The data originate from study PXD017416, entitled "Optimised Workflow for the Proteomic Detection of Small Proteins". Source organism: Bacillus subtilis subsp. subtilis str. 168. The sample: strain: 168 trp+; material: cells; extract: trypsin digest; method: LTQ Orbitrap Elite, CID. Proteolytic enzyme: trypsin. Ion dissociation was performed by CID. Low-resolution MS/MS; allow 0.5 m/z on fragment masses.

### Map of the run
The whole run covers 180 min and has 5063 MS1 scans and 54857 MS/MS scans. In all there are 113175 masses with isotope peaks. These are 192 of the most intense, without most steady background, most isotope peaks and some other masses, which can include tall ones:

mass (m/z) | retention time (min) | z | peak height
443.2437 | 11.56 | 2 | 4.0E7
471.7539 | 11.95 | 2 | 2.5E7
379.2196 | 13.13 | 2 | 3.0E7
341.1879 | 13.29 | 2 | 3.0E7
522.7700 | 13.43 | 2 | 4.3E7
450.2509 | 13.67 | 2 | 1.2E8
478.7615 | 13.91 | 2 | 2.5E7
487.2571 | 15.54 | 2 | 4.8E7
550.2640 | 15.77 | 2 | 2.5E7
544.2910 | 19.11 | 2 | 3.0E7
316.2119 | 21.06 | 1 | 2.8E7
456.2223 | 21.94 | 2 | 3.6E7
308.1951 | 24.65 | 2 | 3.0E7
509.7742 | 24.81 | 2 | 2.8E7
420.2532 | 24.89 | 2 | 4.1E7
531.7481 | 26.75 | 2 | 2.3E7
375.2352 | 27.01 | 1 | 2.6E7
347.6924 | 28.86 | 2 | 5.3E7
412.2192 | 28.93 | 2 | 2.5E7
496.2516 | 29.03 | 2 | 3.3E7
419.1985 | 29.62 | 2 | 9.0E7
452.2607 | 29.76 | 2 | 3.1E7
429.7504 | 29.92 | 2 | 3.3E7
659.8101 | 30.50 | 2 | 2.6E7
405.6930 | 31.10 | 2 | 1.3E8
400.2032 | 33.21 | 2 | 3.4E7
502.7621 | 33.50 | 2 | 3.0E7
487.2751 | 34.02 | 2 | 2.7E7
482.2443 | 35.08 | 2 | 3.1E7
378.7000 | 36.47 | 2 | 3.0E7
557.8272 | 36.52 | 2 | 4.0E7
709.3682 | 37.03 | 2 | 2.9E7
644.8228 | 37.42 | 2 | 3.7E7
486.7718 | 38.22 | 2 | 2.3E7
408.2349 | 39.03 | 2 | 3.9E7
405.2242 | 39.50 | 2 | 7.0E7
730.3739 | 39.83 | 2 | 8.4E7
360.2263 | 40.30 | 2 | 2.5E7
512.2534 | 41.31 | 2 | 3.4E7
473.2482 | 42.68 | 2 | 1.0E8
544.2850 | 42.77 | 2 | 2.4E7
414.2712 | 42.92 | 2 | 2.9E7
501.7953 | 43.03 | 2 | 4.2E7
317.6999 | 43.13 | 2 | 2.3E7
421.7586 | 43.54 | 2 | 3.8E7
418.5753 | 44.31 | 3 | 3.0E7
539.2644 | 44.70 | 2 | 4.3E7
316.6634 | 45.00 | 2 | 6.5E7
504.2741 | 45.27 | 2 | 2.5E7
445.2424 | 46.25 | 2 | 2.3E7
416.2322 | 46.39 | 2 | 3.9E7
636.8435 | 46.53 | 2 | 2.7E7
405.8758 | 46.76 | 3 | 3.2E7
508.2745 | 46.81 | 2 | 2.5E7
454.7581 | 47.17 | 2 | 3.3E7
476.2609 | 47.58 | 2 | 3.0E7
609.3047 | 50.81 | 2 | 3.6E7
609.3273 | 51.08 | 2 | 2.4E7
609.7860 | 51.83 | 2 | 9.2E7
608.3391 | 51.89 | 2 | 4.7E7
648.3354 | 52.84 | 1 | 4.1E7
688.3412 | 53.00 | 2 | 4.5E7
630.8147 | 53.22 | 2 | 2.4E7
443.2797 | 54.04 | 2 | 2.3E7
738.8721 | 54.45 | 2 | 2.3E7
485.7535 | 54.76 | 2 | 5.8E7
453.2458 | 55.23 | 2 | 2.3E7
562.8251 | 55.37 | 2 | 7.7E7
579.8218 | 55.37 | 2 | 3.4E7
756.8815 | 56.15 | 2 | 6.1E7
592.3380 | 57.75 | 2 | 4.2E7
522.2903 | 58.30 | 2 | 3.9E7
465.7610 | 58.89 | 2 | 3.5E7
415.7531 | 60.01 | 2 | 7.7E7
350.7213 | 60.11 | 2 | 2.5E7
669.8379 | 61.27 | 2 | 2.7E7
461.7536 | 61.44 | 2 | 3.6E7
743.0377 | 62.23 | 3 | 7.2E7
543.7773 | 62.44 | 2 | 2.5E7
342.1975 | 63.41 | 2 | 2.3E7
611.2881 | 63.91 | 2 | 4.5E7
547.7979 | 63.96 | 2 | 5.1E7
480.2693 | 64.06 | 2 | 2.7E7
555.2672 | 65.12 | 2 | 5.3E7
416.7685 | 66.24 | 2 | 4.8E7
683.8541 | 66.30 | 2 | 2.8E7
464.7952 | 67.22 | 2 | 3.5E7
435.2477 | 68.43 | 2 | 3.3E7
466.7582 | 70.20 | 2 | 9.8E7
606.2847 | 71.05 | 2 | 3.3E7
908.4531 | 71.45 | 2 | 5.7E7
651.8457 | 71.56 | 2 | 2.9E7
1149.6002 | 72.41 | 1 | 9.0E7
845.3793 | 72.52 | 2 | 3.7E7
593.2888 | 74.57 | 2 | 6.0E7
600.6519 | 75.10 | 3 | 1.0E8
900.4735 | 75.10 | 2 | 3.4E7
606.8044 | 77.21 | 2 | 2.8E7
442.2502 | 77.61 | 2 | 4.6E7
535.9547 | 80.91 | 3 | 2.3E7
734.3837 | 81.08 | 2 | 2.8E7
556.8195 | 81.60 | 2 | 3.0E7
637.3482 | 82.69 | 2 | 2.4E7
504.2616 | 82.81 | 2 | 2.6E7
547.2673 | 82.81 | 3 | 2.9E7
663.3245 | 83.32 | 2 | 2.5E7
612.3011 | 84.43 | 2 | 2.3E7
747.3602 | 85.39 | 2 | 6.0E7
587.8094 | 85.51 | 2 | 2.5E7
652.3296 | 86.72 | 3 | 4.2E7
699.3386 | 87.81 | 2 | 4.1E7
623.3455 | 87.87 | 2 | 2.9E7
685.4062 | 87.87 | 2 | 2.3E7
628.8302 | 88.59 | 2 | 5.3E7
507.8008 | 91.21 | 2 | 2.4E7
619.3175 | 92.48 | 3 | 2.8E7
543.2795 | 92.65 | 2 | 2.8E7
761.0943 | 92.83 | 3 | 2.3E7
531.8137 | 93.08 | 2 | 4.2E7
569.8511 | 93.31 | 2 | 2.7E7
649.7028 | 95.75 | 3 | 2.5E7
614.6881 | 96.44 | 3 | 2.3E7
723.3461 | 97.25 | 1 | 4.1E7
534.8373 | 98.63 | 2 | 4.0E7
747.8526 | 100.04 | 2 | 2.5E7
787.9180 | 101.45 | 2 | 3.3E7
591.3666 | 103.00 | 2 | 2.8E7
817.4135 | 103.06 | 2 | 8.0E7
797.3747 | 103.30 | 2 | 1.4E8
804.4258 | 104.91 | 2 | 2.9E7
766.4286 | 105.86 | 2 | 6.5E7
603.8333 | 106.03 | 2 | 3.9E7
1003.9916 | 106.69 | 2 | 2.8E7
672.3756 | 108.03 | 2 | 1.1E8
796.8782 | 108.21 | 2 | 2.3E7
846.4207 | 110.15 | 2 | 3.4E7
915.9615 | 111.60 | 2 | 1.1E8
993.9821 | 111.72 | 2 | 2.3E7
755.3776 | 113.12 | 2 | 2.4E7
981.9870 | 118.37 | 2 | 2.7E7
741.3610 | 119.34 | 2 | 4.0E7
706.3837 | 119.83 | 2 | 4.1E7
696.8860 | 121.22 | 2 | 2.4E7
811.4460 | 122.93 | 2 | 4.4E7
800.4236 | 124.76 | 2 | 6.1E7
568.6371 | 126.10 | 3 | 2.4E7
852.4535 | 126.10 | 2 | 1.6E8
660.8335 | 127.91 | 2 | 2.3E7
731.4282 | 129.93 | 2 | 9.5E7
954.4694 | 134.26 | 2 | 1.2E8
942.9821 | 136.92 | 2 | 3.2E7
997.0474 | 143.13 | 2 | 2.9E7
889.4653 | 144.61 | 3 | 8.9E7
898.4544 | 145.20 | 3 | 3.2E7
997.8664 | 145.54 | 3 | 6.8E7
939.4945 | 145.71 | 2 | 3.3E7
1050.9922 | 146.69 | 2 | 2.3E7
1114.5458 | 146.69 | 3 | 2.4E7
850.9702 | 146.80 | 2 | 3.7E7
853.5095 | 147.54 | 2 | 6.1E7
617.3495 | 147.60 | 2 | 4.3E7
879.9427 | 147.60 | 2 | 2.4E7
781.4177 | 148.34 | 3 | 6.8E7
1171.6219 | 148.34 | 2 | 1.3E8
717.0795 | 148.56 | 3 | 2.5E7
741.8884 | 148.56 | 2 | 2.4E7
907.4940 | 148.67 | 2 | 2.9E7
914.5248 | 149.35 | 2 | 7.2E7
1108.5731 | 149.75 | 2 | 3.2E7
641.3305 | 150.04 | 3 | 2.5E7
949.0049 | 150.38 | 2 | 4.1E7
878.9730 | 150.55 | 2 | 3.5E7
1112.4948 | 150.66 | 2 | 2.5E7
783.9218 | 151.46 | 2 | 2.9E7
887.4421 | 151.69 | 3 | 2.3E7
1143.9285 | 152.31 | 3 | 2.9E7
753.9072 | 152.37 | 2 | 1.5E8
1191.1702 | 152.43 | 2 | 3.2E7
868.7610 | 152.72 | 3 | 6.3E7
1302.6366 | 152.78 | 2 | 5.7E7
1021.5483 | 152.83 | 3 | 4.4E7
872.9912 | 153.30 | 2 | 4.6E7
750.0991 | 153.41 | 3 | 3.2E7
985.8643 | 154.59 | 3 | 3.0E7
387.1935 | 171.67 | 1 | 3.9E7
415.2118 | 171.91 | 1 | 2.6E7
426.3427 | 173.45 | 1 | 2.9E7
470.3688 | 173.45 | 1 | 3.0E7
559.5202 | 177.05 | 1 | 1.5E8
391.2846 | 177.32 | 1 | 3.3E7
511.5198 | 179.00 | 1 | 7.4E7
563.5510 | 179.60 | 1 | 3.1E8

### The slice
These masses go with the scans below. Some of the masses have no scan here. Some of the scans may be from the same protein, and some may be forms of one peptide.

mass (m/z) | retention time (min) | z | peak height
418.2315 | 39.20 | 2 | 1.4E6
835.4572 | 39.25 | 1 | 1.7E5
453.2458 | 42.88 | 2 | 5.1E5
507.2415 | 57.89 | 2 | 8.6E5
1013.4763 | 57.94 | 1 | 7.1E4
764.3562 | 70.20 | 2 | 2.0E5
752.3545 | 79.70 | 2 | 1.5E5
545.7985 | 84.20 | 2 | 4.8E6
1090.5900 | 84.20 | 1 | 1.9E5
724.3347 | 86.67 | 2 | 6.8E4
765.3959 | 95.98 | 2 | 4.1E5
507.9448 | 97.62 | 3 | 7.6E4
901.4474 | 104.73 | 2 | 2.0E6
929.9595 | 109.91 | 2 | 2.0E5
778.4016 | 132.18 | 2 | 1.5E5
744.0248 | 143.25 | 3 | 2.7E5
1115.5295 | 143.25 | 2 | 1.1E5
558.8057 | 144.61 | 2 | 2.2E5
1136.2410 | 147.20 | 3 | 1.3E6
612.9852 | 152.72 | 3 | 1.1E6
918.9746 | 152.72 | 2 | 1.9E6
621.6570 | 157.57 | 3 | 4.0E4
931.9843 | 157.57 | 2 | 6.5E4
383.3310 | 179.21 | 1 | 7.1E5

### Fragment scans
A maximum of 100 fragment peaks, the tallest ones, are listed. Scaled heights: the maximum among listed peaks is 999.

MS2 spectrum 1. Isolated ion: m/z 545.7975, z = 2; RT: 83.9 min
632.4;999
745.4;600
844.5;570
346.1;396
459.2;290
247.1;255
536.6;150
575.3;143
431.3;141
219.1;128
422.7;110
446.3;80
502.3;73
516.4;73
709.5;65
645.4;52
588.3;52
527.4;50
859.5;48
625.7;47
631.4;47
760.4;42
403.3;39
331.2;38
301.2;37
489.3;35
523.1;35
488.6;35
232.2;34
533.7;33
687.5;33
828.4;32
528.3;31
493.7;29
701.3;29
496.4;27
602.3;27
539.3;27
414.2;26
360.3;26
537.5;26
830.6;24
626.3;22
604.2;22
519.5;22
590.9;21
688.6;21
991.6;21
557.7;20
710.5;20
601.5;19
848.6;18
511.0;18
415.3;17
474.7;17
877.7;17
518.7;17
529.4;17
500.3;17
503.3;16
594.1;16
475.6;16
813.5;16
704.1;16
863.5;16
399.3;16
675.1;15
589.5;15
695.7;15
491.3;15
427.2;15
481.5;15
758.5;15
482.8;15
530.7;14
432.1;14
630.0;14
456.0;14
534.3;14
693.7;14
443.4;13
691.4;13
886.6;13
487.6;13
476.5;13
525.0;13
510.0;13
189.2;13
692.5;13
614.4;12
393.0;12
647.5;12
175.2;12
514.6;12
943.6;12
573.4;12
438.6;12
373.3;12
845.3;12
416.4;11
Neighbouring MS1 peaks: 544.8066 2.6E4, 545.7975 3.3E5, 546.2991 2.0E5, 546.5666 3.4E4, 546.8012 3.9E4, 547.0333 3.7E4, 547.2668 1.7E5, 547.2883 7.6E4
Fragment assignments: 219.1 [a2+], 232.2 [y2+], 247.1 [b2+], 331.2 [y3+], 346.1 [b3+], 422.7 [y8++], 431.3 [a4+], 446.3 [y4+], 459.2 [b4+], 496.4 [y9++], 516.4 [b5+], 536.6 [prec-H2O++], 575.3 [y5+], 632.4 [y6+], 645.4 [b6+], 745.4 [y7+], 760.4 [b7+], 844.5 [y8+], 859.5 [b8+], 991.6 [y9+]
Assignment: VFVLGEDVGR
ID confidence: secure

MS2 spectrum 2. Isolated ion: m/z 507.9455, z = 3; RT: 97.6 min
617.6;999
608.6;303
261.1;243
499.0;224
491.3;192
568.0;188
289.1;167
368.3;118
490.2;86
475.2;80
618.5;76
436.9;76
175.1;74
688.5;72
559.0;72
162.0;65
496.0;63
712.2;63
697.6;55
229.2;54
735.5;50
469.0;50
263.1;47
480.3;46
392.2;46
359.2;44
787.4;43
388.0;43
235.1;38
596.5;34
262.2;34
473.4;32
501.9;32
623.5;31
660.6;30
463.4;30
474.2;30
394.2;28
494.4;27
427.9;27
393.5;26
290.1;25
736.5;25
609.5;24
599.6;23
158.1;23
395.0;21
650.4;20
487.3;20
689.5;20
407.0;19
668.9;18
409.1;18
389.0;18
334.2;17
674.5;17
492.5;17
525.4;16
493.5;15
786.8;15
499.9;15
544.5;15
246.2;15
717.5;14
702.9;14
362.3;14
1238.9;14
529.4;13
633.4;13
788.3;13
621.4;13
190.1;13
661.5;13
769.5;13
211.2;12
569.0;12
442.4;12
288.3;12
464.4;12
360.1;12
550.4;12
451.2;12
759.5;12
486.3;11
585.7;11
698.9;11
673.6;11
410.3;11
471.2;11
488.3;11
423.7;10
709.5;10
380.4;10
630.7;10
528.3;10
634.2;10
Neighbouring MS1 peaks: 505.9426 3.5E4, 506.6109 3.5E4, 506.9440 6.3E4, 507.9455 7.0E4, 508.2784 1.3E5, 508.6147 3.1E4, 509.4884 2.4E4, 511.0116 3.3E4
Fragment assignments: 261.1 [a2+], 289.1 [b2+], 368.3 [y6++], 388.0 [b3+], 436.9 [y7++], 490.2 [b8-H2O++], 494.4 [y8++], 499.0 [b8++], 568.0 [y9++], 608.6 [y10-H2O++], 617.6 [y10++], 650.4 [b5+], 688.5 [b11++], 735.5 [y6+], 736.5 [y6+ 13C], 787.4 [b6+], 788.3 [b6+ 13C]
Assignment: (+26.02)-VYVFDHPLIQHK
ID confidence: favoured

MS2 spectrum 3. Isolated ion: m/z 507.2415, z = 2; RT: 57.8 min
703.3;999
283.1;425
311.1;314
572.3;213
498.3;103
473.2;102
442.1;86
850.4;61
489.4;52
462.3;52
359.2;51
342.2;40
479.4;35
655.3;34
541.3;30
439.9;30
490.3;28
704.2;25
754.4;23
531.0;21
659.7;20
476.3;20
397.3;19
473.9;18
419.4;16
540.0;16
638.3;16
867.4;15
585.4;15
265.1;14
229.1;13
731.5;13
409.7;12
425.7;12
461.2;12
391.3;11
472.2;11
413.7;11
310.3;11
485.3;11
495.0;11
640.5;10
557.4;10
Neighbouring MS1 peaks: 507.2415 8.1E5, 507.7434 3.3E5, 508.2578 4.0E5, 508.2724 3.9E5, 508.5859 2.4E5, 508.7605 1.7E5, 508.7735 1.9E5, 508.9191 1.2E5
Fragment assignments: 283.1 [a2+], 311.1 [b2+], 342.2 [y3-NH3+], 359.2 [y3+], 442.1 [b3+], 473.2 [y4+], 498.3 [prec-H2O++], 541.3 [b4+], 572.3 [y5+], 655.3 [b5+], 703.3 [y6+], 704.2 [y6+ 13C], 850.4 [y7+]
Assignment: YFMVNPDK
ID confidence: secure

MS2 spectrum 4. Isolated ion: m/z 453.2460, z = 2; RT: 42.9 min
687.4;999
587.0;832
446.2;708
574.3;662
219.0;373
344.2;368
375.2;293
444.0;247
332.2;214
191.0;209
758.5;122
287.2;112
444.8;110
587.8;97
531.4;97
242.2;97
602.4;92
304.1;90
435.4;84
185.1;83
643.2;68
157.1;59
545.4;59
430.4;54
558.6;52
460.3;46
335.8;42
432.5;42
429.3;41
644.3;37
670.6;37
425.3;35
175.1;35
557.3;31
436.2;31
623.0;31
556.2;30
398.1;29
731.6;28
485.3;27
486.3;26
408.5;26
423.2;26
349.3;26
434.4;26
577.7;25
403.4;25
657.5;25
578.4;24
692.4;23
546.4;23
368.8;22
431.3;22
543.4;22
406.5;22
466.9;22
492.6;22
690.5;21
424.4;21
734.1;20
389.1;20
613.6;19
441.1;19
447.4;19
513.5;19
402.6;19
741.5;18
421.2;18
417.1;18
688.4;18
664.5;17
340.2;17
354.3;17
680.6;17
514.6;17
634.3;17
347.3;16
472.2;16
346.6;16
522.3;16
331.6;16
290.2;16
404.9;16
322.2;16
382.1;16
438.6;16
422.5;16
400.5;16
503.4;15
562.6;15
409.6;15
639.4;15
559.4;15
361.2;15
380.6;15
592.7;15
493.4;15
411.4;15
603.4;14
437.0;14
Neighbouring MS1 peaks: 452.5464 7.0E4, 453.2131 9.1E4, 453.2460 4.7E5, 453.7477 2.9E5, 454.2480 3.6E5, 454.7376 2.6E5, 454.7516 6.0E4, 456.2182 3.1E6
Fragment assignments: 157.1 [y1-H2O+], 175.1 [y1+], 191.0 [a2+], 219.0 [b2+], 287.2 [y2-NH3+], 304.1 [y2+], 332.2 [b3+], 344.2 [y6++], 375.2 [y3+], 446.2 [y4+], 447.4 [y4+ 13C], 460.3 [b4+], 531.4 [b5+], 557.3 [y5-NH3+], 574.3 [y5+], 602.4 [b6+], 603.4 [b6+ 13C], 687.4 [y6+], 688.4 [y6+ 13C], 758.5 [y7+]
Assignment: FALQAAER
ID confidence: secure

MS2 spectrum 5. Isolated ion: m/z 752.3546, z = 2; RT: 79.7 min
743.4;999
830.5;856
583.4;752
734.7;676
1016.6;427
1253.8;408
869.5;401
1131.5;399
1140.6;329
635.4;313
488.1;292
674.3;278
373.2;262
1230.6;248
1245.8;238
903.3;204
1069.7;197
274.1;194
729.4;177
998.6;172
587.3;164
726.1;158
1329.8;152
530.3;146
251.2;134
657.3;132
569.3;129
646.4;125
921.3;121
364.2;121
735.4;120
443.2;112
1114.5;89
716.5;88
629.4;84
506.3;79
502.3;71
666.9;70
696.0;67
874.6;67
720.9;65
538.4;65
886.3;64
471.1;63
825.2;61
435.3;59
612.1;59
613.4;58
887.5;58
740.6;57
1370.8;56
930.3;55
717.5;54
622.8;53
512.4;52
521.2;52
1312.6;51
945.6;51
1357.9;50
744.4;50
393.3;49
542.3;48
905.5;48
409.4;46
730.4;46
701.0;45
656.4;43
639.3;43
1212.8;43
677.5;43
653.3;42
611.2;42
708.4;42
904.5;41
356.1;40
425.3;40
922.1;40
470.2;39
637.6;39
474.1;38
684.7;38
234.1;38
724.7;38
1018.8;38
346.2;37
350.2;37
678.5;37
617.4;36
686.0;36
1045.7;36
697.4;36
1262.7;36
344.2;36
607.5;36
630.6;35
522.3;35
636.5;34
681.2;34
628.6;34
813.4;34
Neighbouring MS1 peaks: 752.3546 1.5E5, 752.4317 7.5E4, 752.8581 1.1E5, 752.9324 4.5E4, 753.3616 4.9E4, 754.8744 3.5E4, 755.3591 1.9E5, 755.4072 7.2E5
Fragment assignments: 274.1 [y2+], 373.2 [b3+ or y3+], 470.2 [b4-H2O+], 471.1 [b4-NH3+], 488.1 [b4+], 583.4 [y5+], 646.4 [a5+], 656.4 [b5-H2O+], 657.3 [b5-NH3+], 674.3 [b5+], 813.4 [y7-NH3+], 830.5 [y7+], 903.3 [b7-H2O+], 921.3 [b7+], 998.6 [y8-H2O+], 1016.6 [y8+], 1114.5 [b9-NH3+ or y9-NH3+], 1131.5 [y9+ or b9+], 1230.6 [b10+], 1245.8 [y10+], 1312.6 [b11-NH3+], 1329.8 [b11+]
Assignment: (+57.02)-SNNDWSC(+57.02)PIVVR
ID confidence: uncertain

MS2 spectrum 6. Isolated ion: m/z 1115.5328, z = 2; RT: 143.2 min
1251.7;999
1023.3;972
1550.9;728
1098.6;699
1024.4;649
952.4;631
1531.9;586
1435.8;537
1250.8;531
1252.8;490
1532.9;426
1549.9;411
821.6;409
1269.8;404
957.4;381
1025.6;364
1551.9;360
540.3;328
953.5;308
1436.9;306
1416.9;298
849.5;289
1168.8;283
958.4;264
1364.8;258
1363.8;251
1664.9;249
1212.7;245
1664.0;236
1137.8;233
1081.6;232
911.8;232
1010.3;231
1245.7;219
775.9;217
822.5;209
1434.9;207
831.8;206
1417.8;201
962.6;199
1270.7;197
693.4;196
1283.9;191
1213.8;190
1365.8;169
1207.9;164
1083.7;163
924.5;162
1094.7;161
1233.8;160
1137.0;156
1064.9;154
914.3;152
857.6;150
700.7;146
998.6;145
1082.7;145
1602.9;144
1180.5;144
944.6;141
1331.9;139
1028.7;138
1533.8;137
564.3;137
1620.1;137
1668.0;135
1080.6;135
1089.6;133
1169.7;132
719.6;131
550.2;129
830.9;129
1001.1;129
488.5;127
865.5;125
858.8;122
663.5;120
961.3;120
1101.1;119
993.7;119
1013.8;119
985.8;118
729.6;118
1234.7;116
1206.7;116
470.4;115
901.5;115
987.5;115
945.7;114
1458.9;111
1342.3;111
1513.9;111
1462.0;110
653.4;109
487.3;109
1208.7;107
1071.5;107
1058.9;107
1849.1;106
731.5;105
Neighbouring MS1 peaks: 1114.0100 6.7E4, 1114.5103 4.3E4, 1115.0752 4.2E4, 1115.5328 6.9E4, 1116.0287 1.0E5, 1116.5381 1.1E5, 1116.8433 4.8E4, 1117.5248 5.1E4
Fragment assignments: 540.3 [a5+], 564.3 [y4+], 663.5 [b6-H2O+], 693.4 [y5+], 821.6 [y6+], 822.5 [y6+ 13C], 849.5 [b8-H2O+], 952.4 [y7+], 953.5 [y7+ 13C], 957.4 [y16++], 962.6 [b9-H2O+], 1094.7 [b10+], 1207.9 [b11+], 1208.7 [b11+ 13C], 1250.8 [y10+], 1363.8 [y11+], 1364.8 [y11+ 13C], 1434.9 [y12+], 1549.9 [y13+]
Assignment: SVMSYIDAINLAMKEEMER
ID confidence: secure

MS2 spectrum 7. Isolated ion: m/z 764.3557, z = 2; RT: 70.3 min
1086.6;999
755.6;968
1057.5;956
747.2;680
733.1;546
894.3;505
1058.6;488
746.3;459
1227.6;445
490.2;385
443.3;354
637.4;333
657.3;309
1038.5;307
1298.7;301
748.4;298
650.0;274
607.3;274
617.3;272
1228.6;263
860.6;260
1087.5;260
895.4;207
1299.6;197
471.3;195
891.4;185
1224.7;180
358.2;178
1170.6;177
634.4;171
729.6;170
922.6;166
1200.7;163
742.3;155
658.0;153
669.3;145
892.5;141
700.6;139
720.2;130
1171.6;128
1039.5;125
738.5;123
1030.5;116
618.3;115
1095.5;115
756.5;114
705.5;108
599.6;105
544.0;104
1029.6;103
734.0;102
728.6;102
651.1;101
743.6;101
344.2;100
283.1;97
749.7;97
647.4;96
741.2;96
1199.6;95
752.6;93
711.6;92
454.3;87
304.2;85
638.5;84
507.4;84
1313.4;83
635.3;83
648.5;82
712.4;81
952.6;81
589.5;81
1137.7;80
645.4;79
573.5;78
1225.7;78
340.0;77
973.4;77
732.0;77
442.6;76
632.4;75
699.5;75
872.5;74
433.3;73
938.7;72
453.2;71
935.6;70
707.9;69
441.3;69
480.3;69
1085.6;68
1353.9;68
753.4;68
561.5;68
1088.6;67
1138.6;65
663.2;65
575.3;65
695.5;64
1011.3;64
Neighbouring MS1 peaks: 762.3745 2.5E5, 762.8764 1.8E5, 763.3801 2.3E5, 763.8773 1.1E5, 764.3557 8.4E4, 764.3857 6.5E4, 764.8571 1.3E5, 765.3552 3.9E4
Fragment assignments: 283.1 [b3-H2O+], 304.2 [y2+], 340.0 [b4-H2O+], 358.2 [b4+], 433.3 [y3+], 443.3 [a5+], 453.2 [b5-H2O+], 471.3 [b5+], 490.2 [y4+], 634.4 [b6+], 635.3 [b6+ 13C], 637.4 [y5+], 638.5 [y5+ 13C], 650.0 [y11++], 700.6 [y12++], 755.6 [prec-H2O++], 891.4 [b8+], 894.3 [y7+], 895.4 [y7+ 13C], 1038.5 [b9+], 1039.5 [b9+ 13C], 1057.5 [y8+], 1058.6 [y8+ 13C], 1095.5 [b10+], 1170.6 [y9+], 1171.6 [y9+ 13C], 1227.6 [y10+], 1228.6 [y10+ 13C], 1298.7 [y11+], 1299.6 [y11+ 13C]
Assignment: (+57.02)-ATAGLYEQFGEER
ID confidence: favoured

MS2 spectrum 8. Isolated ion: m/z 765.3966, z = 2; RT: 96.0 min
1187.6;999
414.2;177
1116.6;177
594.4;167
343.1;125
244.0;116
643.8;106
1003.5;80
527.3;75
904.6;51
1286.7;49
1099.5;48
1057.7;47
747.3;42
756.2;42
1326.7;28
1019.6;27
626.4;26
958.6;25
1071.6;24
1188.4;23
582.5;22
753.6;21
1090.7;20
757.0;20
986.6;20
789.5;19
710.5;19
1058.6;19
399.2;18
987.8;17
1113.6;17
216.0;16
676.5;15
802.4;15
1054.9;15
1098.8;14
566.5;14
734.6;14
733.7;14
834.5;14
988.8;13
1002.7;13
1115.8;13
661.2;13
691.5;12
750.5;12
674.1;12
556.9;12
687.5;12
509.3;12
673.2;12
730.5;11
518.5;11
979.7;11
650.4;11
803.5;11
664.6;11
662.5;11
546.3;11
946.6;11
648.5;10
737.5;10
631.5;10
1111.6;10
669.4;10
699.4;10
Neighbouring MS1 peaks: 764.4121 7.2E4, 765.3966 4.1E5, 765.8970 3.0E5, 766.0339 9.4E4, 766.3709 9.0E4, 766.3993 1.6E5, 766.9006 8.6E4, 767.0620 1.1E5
Fragment assignments: 244.0 [b2+], 343.1 [b3+], 414.2 [y4+], 527.3 [y5+], 594.4 [y11++], 643.8 [y12++], 904.6 [y8+], 1003.5 [b9+], 1019.6 [y9+], 1090.7 [y10+], 1099.5 [b10-NH3+], 1116.6 [b10+], 1187.6 [y11+], 1286.7 [y12+], 1326.7 [b12+]
Assignment: (+57.02)-GEVPADDYVLPIGK
ID confidence: favoured

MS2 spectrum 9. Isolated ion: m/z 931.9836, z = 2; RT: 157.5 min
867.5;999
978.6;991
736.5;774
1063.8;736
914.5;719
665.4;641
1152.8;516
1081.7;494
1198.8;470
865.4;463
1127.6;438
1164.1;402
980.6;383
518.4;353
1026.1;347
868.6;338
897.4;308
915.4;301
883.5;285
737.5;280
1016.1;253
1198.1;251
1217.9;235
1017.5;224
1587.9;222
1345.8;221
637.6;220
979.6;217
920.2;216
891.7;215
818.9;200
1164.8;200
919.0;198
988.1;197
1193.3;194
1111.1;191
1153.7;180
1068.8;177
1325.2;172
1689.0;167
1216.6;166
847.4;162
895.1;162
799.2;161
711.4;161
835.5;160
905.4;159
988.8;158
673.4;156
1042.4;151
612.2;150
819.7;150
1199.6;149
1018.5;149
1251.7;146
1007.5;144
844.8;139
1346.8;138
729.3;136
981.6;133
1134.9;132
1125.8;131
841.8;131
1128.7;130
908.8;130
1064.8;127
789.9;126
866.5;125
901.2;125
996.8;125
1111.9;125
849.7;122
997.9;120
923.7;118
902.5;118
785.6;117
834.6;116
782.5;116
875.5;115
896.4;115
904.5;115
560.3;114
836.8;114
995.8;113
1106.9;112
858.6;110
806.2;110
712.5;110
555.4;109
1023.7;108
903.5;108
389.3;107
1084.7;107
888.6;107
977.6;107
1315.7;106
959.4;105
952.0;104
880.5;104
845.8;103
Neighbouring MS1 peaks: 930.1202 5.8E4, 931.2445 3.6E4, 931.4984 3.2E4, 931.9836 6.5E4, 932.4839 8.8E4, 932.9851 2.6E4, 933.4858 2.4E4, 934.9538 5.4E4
Fragment assignments: 389.3 [y3+], 518.4 [y4+], 612.2 [b5+], 665.4 [y5+], 711.4 [b6+], 736.5 [y6+], 737.5 [y6+ 13C], 782.5 [b7+], 867.5 [y7+], 868.6 [y7+ 13C], 883.5 [b8+], 978.6 [b9-H2O+], 979.6 [b9-H2O+ 13C], 980.6 [y8+], 981.6 [y8+ 13C], 1081.7 [y9+], 1127.6 [b10+], 1128.7 [b10+ 13C], 1152.8 [y10+], 1153.7 [y10+ 13C], 1198.8 [b11+], 1199.6 [b11+ 13C], 1251.7 [y11+], 1345.8 [b12+], 1346.8 [b12+ 13C], 1587.9 [b14+], 1689.0 [b15+]
Assignment: (+26.02)-ELVDEVATLMAFEITR
ID confidence: probable

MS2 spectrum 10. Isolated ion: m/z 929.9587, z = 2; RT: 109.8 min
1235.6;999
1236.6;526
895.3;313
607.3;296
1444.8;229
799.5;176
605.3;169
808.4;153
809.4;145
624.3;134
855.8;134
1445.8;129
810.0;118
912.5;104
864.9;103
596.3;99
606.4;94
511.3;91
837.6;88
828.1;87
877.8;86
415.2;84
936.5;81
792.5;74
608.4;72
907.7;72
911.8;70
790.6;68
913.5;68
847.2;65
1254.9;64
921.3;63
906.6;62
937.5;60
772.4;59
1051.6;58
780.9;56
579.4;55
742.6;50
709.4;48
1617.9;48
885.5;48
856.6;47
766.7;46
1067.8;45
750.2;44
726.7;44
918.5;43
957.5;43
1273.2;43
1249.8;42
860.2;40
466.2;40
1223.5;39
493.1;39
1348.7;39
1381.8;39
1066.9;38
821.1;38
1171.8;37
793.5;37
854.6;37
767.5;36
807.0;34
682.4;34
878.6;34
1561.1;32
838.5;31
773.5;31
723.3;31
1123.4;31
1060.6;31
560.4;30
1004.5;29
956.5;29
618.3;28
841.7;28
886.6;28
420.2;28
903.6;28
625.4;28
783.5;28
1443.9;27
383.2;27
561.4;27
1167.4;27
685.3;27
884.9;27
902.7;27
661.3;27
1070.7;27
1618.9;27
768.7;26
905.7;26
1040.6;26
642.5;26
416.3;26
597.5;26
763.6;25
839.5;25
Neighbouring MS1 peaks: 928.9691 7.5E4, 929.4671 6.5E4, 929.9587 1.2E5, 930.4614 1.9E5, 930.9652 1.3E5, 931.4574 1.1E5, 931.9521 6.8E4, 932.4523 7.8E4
Fragment assignments: 511.3 [b5+], 596.3 [a6+], 605.3 [y5+], 607.3 [b6-NH3+], 608.4 [b6-NH3+ 13C], 618.3 [y11++], 624.3 [b6+], 625.4 [b6+ 13C], 780.9 [y14++], 792.5 [b8+], 793.5 [b8+ 13C], 839.5 [y7+], 918.5 [y8-H2O+], 936.5 [y8+], 937.5 [y8+ 13C], 1235.6 [y11+], 1236.6 [y11+ 13C], 1348.7 [y12+], 1617.9 [y15+], 1618.9 [y15+ 13C]
Assignment: (+57.02)-LAGPDIPAMPYAPTMEK
ID confidence: favoured

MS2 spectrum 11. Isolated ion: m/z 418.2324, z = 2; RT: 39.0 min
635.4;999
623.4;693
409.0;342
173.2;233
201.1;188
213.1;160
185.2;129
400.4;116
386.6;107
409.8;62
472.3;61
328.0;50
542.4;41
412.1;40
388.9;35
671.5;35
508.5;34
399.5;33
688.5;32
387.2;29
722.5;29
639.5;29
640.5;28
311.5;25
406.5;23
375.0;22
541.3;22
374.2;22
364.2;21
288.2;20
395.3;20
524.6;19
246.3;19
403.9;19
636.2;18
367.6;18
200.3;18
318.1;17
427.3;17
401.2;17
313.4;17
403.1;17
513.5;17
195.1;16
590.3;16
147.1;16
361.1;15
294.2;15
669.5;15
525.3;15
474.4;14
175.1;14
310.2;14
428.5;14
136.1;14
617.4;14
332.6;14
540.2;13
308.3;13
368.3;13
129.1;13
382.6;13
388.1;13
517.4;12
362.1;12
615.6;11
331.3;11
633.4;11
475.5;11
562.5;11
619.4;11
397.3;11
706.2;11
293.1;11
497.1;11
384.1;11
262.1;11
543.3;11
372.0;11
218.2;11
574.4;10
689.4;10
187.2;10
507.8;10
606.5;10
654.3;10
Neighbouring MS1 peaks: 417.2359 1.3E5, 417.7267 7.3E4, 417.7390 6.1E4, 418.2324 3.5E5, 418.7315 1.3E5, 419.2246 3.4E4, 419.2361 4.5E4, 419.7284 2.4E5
Fragment assignments: 173.2 [a2+], 201.1 [b2+], 364.2 [b3+], 409.0 [prec-H2O++], 472.3 [y4+], 635.4 [y5+], 636.2 [y5+ 13C], 671.5 [b6-H2O+]
Assignment: TVYPLDK
ID confidence: secure

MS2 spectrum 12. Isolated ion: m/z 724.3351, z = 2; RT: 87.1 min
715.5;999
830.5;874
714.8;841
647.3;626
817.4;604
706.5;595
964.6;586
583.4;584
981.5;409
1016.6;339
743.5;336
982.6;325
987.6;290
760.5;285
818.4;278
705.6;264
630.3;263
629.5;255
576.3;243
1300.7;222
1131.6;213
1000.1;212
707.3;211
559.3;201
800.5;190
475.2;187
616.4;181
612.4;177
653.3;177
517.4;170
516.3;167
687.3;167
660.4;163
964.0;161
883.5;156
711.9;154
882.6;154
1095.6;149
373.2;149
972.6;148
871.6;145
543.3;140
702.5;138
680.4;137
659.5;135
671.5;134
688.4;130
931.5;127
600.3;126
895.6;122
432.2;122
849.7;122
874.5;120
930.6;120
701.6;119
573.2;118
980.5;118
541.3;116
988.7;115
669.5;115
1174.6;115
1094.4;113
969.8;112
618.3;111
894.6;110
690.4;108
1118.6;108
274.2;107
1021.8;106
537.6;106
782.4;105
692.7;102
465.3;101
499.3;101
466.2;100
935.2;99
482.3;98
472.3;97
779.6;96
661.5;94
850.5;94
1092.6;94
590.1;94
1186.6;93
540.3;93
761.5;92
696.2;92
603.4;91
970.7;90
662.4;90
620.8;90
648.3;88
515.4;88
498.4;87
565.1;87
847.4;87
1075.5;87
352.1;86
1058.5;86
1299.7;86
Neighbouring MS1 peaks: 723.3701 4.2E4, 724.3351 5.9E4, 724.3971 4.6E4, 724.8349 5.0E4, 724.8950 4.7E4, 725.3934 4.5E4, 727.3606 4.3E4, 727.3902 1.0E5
Fragment assignments: 274.2 [y2+], 373.2 [y3+], 432.2 [b4+], 583.4 [y5+], 600.3 [b5-H2O+], 618.3 [b5+], 687.3 [b6-H2O+], 715.5 [prec-H2O++], 743.5 [y6+], 830.5 [y7+], 1016.6 [y8+], 1075.5 [b9+], 1131.6 [y9+], 1174.6 [b10+]
Assignment: SN(+0.98)NDWSC(+57.02)PIVVR
ID confidence: favoured
Lower-ranked matches: SNN(+0.98)DWSC(+57.02)PIVVR - outside chance

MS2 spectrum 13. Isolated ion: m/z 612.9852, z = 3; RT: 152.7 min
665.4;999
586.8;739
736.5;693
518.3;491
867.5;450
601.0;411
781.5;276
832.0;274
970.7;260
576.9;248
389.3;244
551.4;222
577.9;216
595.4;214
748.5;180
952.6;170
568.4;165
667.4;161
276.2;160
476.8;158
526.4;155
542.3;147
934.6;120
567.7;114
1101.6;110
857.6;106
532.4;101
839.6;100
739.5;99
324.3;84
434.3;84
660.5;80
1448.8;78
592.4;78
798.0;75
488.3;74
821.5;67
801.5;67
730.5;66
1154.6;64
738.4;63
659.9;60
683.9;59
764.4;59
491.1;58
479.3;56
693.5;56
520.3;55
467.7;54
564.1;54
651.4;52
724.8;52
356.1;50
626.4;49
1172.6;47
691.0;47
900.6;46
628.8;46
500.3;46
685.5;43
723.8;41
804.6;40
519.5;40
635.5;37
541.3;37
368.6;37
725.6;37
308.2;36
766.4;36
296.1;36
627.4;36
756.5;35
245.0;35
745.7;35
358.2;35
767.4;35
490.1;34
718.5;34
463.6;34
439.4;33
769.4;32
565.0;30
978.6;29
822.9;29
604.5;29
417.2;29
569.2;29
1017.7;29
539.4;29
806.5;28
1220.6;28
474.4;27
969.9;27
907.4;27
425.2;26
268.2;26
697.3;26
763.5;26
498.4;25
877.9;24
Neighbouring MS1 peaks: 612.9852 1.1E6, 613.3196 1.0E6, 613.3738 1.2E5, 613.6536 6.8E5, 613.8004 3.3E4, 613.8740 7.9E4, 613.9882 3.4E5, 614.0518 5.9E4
Compared with scan 9, this peptide measures about 26.02 Da lighter. Recurring here: scan 9's y3+, y4+, y5+, y6+ and y7+. Shifted by that mass: that scan's b6+ to 685.5, b7+ to 756.5, b8+ to 857.6, b10+ to 1101.6, b11+ to 1172.6.
Fragment assignments: 276.2 [y2+], 324.3 [b3-H2O+], 389.3 [y3+], 434.3 [y7++], 476.8 [b9-H2O++], 500.3 [y4-H2O+], 518.3 [y4+], 519.5 [y4+ 13C], 532.4 [y9-H2O++], 541.3 [y9++], 542.3 [b10-H2O++], 551.4 [b10++], 576.9 [y10++], 586.8 [b11++], 660.5 [b12++], 665.4 [y5+], 667.4 [b6-H2O+], 685.5 [b6+], 691.0 [y12++], 718.5 [y6-H2O+], 736.5 [y6+], 738.4 [b7-H2O+], 748.5 [y13++], 756.5 [b7+], 781.5 [b14++], 798.0 [y14++], 832.0 [b15++], 839.6 [b8-H2O+], 857.6 [b8+], 867.5 [y7+], 952.6 [b9-H2O+], 970.7 [b9+], 1101.6 [b10+], 1172.6 [b11+], 1448.8 [b13+]
Assignment: ELVDEVATLMAFEITR
ID confidence: secure

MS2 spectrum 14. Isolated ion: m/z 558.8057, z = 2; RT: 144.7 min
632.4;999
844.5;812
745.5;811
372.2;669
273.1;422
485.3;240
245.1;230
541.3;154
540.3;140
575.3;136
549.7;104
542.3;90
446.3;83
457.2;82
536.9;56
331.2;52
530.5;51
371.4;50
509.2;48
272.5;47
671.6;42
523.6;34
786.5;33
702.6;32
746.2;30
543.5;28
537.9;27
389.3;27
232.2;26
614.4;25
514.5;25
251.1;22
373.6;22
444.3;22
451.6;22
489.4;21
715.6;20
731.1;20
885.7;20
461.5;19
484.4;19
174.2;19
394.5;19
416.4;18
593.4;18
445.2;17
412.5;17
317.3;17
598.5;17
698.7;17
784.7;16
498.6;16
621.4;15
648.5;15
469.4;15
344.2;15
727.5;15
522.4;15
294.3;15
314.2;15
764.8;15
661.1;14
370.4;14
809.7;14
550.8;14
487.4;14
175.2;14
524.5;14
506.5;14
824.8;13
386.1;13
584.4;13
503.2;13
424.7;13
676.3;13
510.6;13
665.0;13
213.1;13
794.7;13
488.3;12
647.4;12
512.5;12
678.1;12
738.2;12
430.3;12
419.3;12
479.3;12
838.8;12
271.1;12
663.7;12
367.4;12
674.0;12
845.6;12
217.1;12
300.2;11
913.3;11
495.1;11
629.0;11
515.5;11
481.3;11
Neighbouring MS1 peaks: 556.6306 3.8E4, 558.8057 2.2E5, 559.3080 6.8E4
Against scan 1, the neutral mass is about 26.02 Da heavier. The peaks in common include scan 1's y2+, y3+, y4+, y5+, y6+, y7+ and y8+. Shifted by that mass: scan 1's b2+ to 273.1, b3+ to 372.2, b4+ to 485.3, b7+ to 786.5.
Fragment assignments: 232.2 [y2+], 245.1 [a2+], 273.1 [b2+], 331.2 [y3+], 372.2 [b3+], 446.3 [y4+], 457.2 [a4+], 485.3 [b4+], 514.5 [a5+], 549.7 [prec-H2O++], 575.3 [y5+], 614.4 [y6-H2O+], 632.4 [y6+], 745.5 [y7+], 786.5 [b7+], 844.5 [y8+], 845.6 [y8+ 13C]
Assignment: (+26.02)-VFVLGEDVGR
ID confidence: favoured

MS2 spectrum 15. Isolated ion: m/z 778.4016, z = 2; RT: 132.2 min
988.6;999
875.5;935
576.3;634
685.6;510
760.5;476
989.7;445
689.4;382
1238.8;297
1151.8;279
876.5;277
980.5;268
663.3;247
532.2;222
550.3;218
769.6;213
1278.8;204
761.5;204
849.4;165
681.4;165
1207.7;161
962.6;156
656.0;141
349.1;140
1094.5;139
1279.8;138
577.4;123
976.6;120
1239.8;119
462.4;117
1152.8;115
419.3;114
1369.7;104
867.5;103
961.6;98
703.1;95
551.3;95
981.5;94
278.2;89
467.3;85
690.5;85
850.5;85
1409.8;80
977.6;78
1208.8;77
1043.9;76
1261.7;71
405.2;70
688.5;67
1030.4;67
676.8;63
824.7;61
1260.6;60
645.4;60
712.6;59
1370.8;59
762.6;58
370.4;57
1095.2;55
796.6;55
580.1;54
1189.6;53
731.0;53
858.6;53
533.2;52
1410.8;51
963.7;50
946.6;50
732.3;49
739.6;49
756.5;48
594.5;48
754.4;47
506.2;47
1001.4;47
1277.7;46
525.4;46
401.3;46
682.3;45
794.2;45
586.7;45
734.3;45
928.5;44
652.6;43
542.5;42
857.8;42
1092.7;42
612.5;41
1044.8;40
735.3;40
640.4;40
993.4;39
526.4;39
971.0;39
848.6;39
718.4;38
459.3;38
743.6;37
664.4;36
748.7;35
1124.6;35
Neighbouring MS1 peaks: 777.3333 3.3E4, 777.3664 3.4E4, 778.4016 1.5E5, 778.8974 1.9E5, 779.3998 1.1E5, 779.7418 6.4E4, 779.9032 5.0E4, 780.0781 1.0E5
Compared with scan 6, the neutral mass is about 674.26 Da lighter. Shared peaks include scan 6's b10+ and b11+. Shifted by that mass: scan 6's y7+ to 278.2 (y2+ here), y10+ to 576.3 (y5+ here), y11+ to 689.4 (y6+ here), y12+ to 760.5 (y7+ here), y13+ to 875.5 (y8+ here).
Fragment assignments: 278.2 [y2+], 405.2 [b4+], 462.4 [y4+], 550.3 [b5-H2O+], 551.3 [b5-H2O+ 13C], 576.3 [y5+], 577.4 [y5+ 13C], 663.3 [b6-H2O+], 664.4 [b6-H2O+ 13C], 681.4 [b6+], 682.3 [b6+ 13C], 685.6 [y12++], 689.4 [y6+], 690.5 [y6+ 13C], 760.5 [y7+], 761.5 [y7+ 13C], 769.6 [prec-H2O++], 849.4 [b8-H2O+], 850.5 [b8-H2O+ 13C], 867.5 [b8+], 875.5 [y8+], 876.5 [y8+ 13C], 980.5 [b9+], 981.5 [b9+ 13C], 988.6 [y9+], 989.7 [y9+ 13C], 1094.5 [b10+], 1151.8 [y10+], 1152.8 [y10+ 13C], 1189.6 [b11-H2O+], 1207.7 [b11+], 1208.8 [b11+ 13C], 1238.8 [y11+], 1239.8 [y11+ 13C], 1260.6 [b12-H2O+], 1261.7 [b12-NH3+], 1278.8 [b12+], 1279.8 [b12+ 13C], 1369.7 [y12+], 1370.8 [y12+ 13C], 1409.8 [b13+], 1410.8 [b13+ 13C]
Assignment: SVMSYIDAINLAMK
ID confidence: probable

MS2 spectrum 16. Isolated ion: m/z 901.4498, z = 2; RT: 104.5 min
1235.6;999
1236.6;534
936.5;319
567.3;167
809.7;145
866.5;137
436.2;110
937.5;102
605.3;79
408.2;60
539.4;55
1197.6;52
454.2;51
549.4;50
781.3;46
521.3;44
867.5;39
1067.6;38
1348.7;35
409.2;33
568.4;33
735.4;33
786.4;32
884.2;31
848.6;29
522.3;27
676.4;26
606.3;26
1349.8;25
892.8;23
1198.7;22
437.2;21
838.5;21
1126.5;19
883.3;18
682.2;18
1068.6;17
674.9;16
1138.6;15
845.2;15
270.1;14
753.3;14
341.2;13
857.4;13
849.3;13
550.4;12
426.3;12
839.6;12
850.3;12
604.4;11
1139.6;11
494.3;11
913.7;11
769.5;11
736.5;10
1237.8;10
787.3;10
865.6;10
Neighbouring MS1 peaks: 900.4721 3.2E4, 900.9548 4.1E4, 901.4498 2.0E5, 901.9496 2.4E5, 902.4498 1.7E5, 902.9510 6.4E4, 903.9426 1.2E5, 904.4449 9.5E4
Fragment assignments: 436.2 [b5-H2O+], 437.2 [b5-H2O+ 13C], 454.2 [b5+], 539.4 [a6+], 549.4 [b6-H2O+], 550.4 [b6-H2O+ 13C], 567.3 [b6+], 568.4 [b6+ 13C], 605.3 [y5+], 606.3 [y5+ 13C], 676.4 [y6+], 735.4 [b8+], 736.5 [b8+ 13C], 809.7 [y15++], 838.5 [a9+], 866.5 [b9+], 867.5 [b9+ 13C], 936.5 [y8+], 937.5 [y8+ 13C], 1067.6 [y9+], 1068.6 [y9+ 13C], 1197.6 [b12+], 1198.7 [b12+ 13C], 1235.6 [y11+], 1236.6 [y11+ 13C], 1348.7 [y12+], 1349.8 [y12+ 13C]
Assignment: LAGPDIPAMPYAPTMEK
ID confidence: secure

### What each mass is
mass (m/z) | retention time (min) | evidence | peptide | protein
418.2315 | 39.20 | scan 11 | TVYPLDK | bfmBAB
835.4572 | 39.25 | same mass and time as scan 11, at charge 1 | TVYPLDK | bfmBAB
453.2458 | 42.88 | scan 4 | FALQAAER | bfmBAB
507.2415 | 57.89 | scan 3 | YFMVNPDK | bfmBAB
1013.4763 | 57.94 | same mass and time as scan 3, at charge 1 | YFMVNPDK | bfmBAB
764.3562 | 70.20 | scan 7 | (+57.02)-ATAGLYEQFGEER (uncertain) | bfmBAB, if the peptide is right
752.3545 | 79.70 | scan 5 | (+57.02)-SNNDWSC(+57.02)PIVVR (uncertain) | bfmBAB, if the peptide is right
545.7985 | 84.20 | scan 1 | VFVLGEDVGR | bfmBAB
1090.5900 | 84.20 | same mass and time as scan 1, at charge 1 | VFVLGEDVGR | bfmBAB
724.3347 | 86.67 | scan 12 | SN(+0.98)NDWSC(+57.02)PIVVR (site uncertain) | bfmBAB
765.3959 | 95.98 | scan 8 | (+57.02)-GEVPADDYVLPIGK (uncertain) | bfmBAB, if the peptide is right
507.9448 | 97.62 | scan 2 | (+26.02)-VYVFDHPLIQHK (uncertain) | upp, if the peptide is right
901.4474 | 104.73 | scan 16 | LAGPDIPAMPYAPTMEK | bfmBAB
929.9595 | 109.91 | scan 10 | (+57.02)-LAGPDIPAMPYAPTMEK (uncertain) | bfmBAB, if the peptide is right
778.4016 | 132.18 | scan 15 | SVMSYIDAINLAMK | bfmBAB
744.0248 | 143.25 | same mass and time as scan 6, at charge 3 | SVMSYIDAINLAMKEEMER | bfmBAB
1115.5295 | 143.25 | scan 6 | SVMSYIDAINLAMKEEMER | bfmBAB
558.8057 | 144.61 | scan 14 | (+26.02)-VFVLGEDVGR (uncertain) | bfmBAB, if the peptide is right
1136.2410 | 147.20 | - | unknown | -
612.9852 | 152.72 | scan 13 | ELVDEVATLMAFEITR | upp
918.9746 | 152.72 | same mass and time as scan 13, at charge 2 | ELVDEVATLMAFEITR | upp
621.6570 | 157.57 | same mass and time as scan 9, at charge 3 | (+26.02)-ELVDEVATLMAFEITR | upp
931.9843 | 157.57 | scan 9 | (+26.02)-ELVDEVATLMAFEITR | upp
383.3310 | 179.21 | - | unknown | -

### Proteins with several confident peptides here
- Scans 1, 3, 4, 6, 11, 12, 15 and 16: 8 peptides of 2-oxoisovalerate dehydrogenase subunit beta (bfmBAB, P37941). These scans cover residues 2-20, 24-33, 105-116, 216-223, 238-244 and 292-316 of its 327 residues. Scans 5, 7, 8, 10 and 14 may belong here too.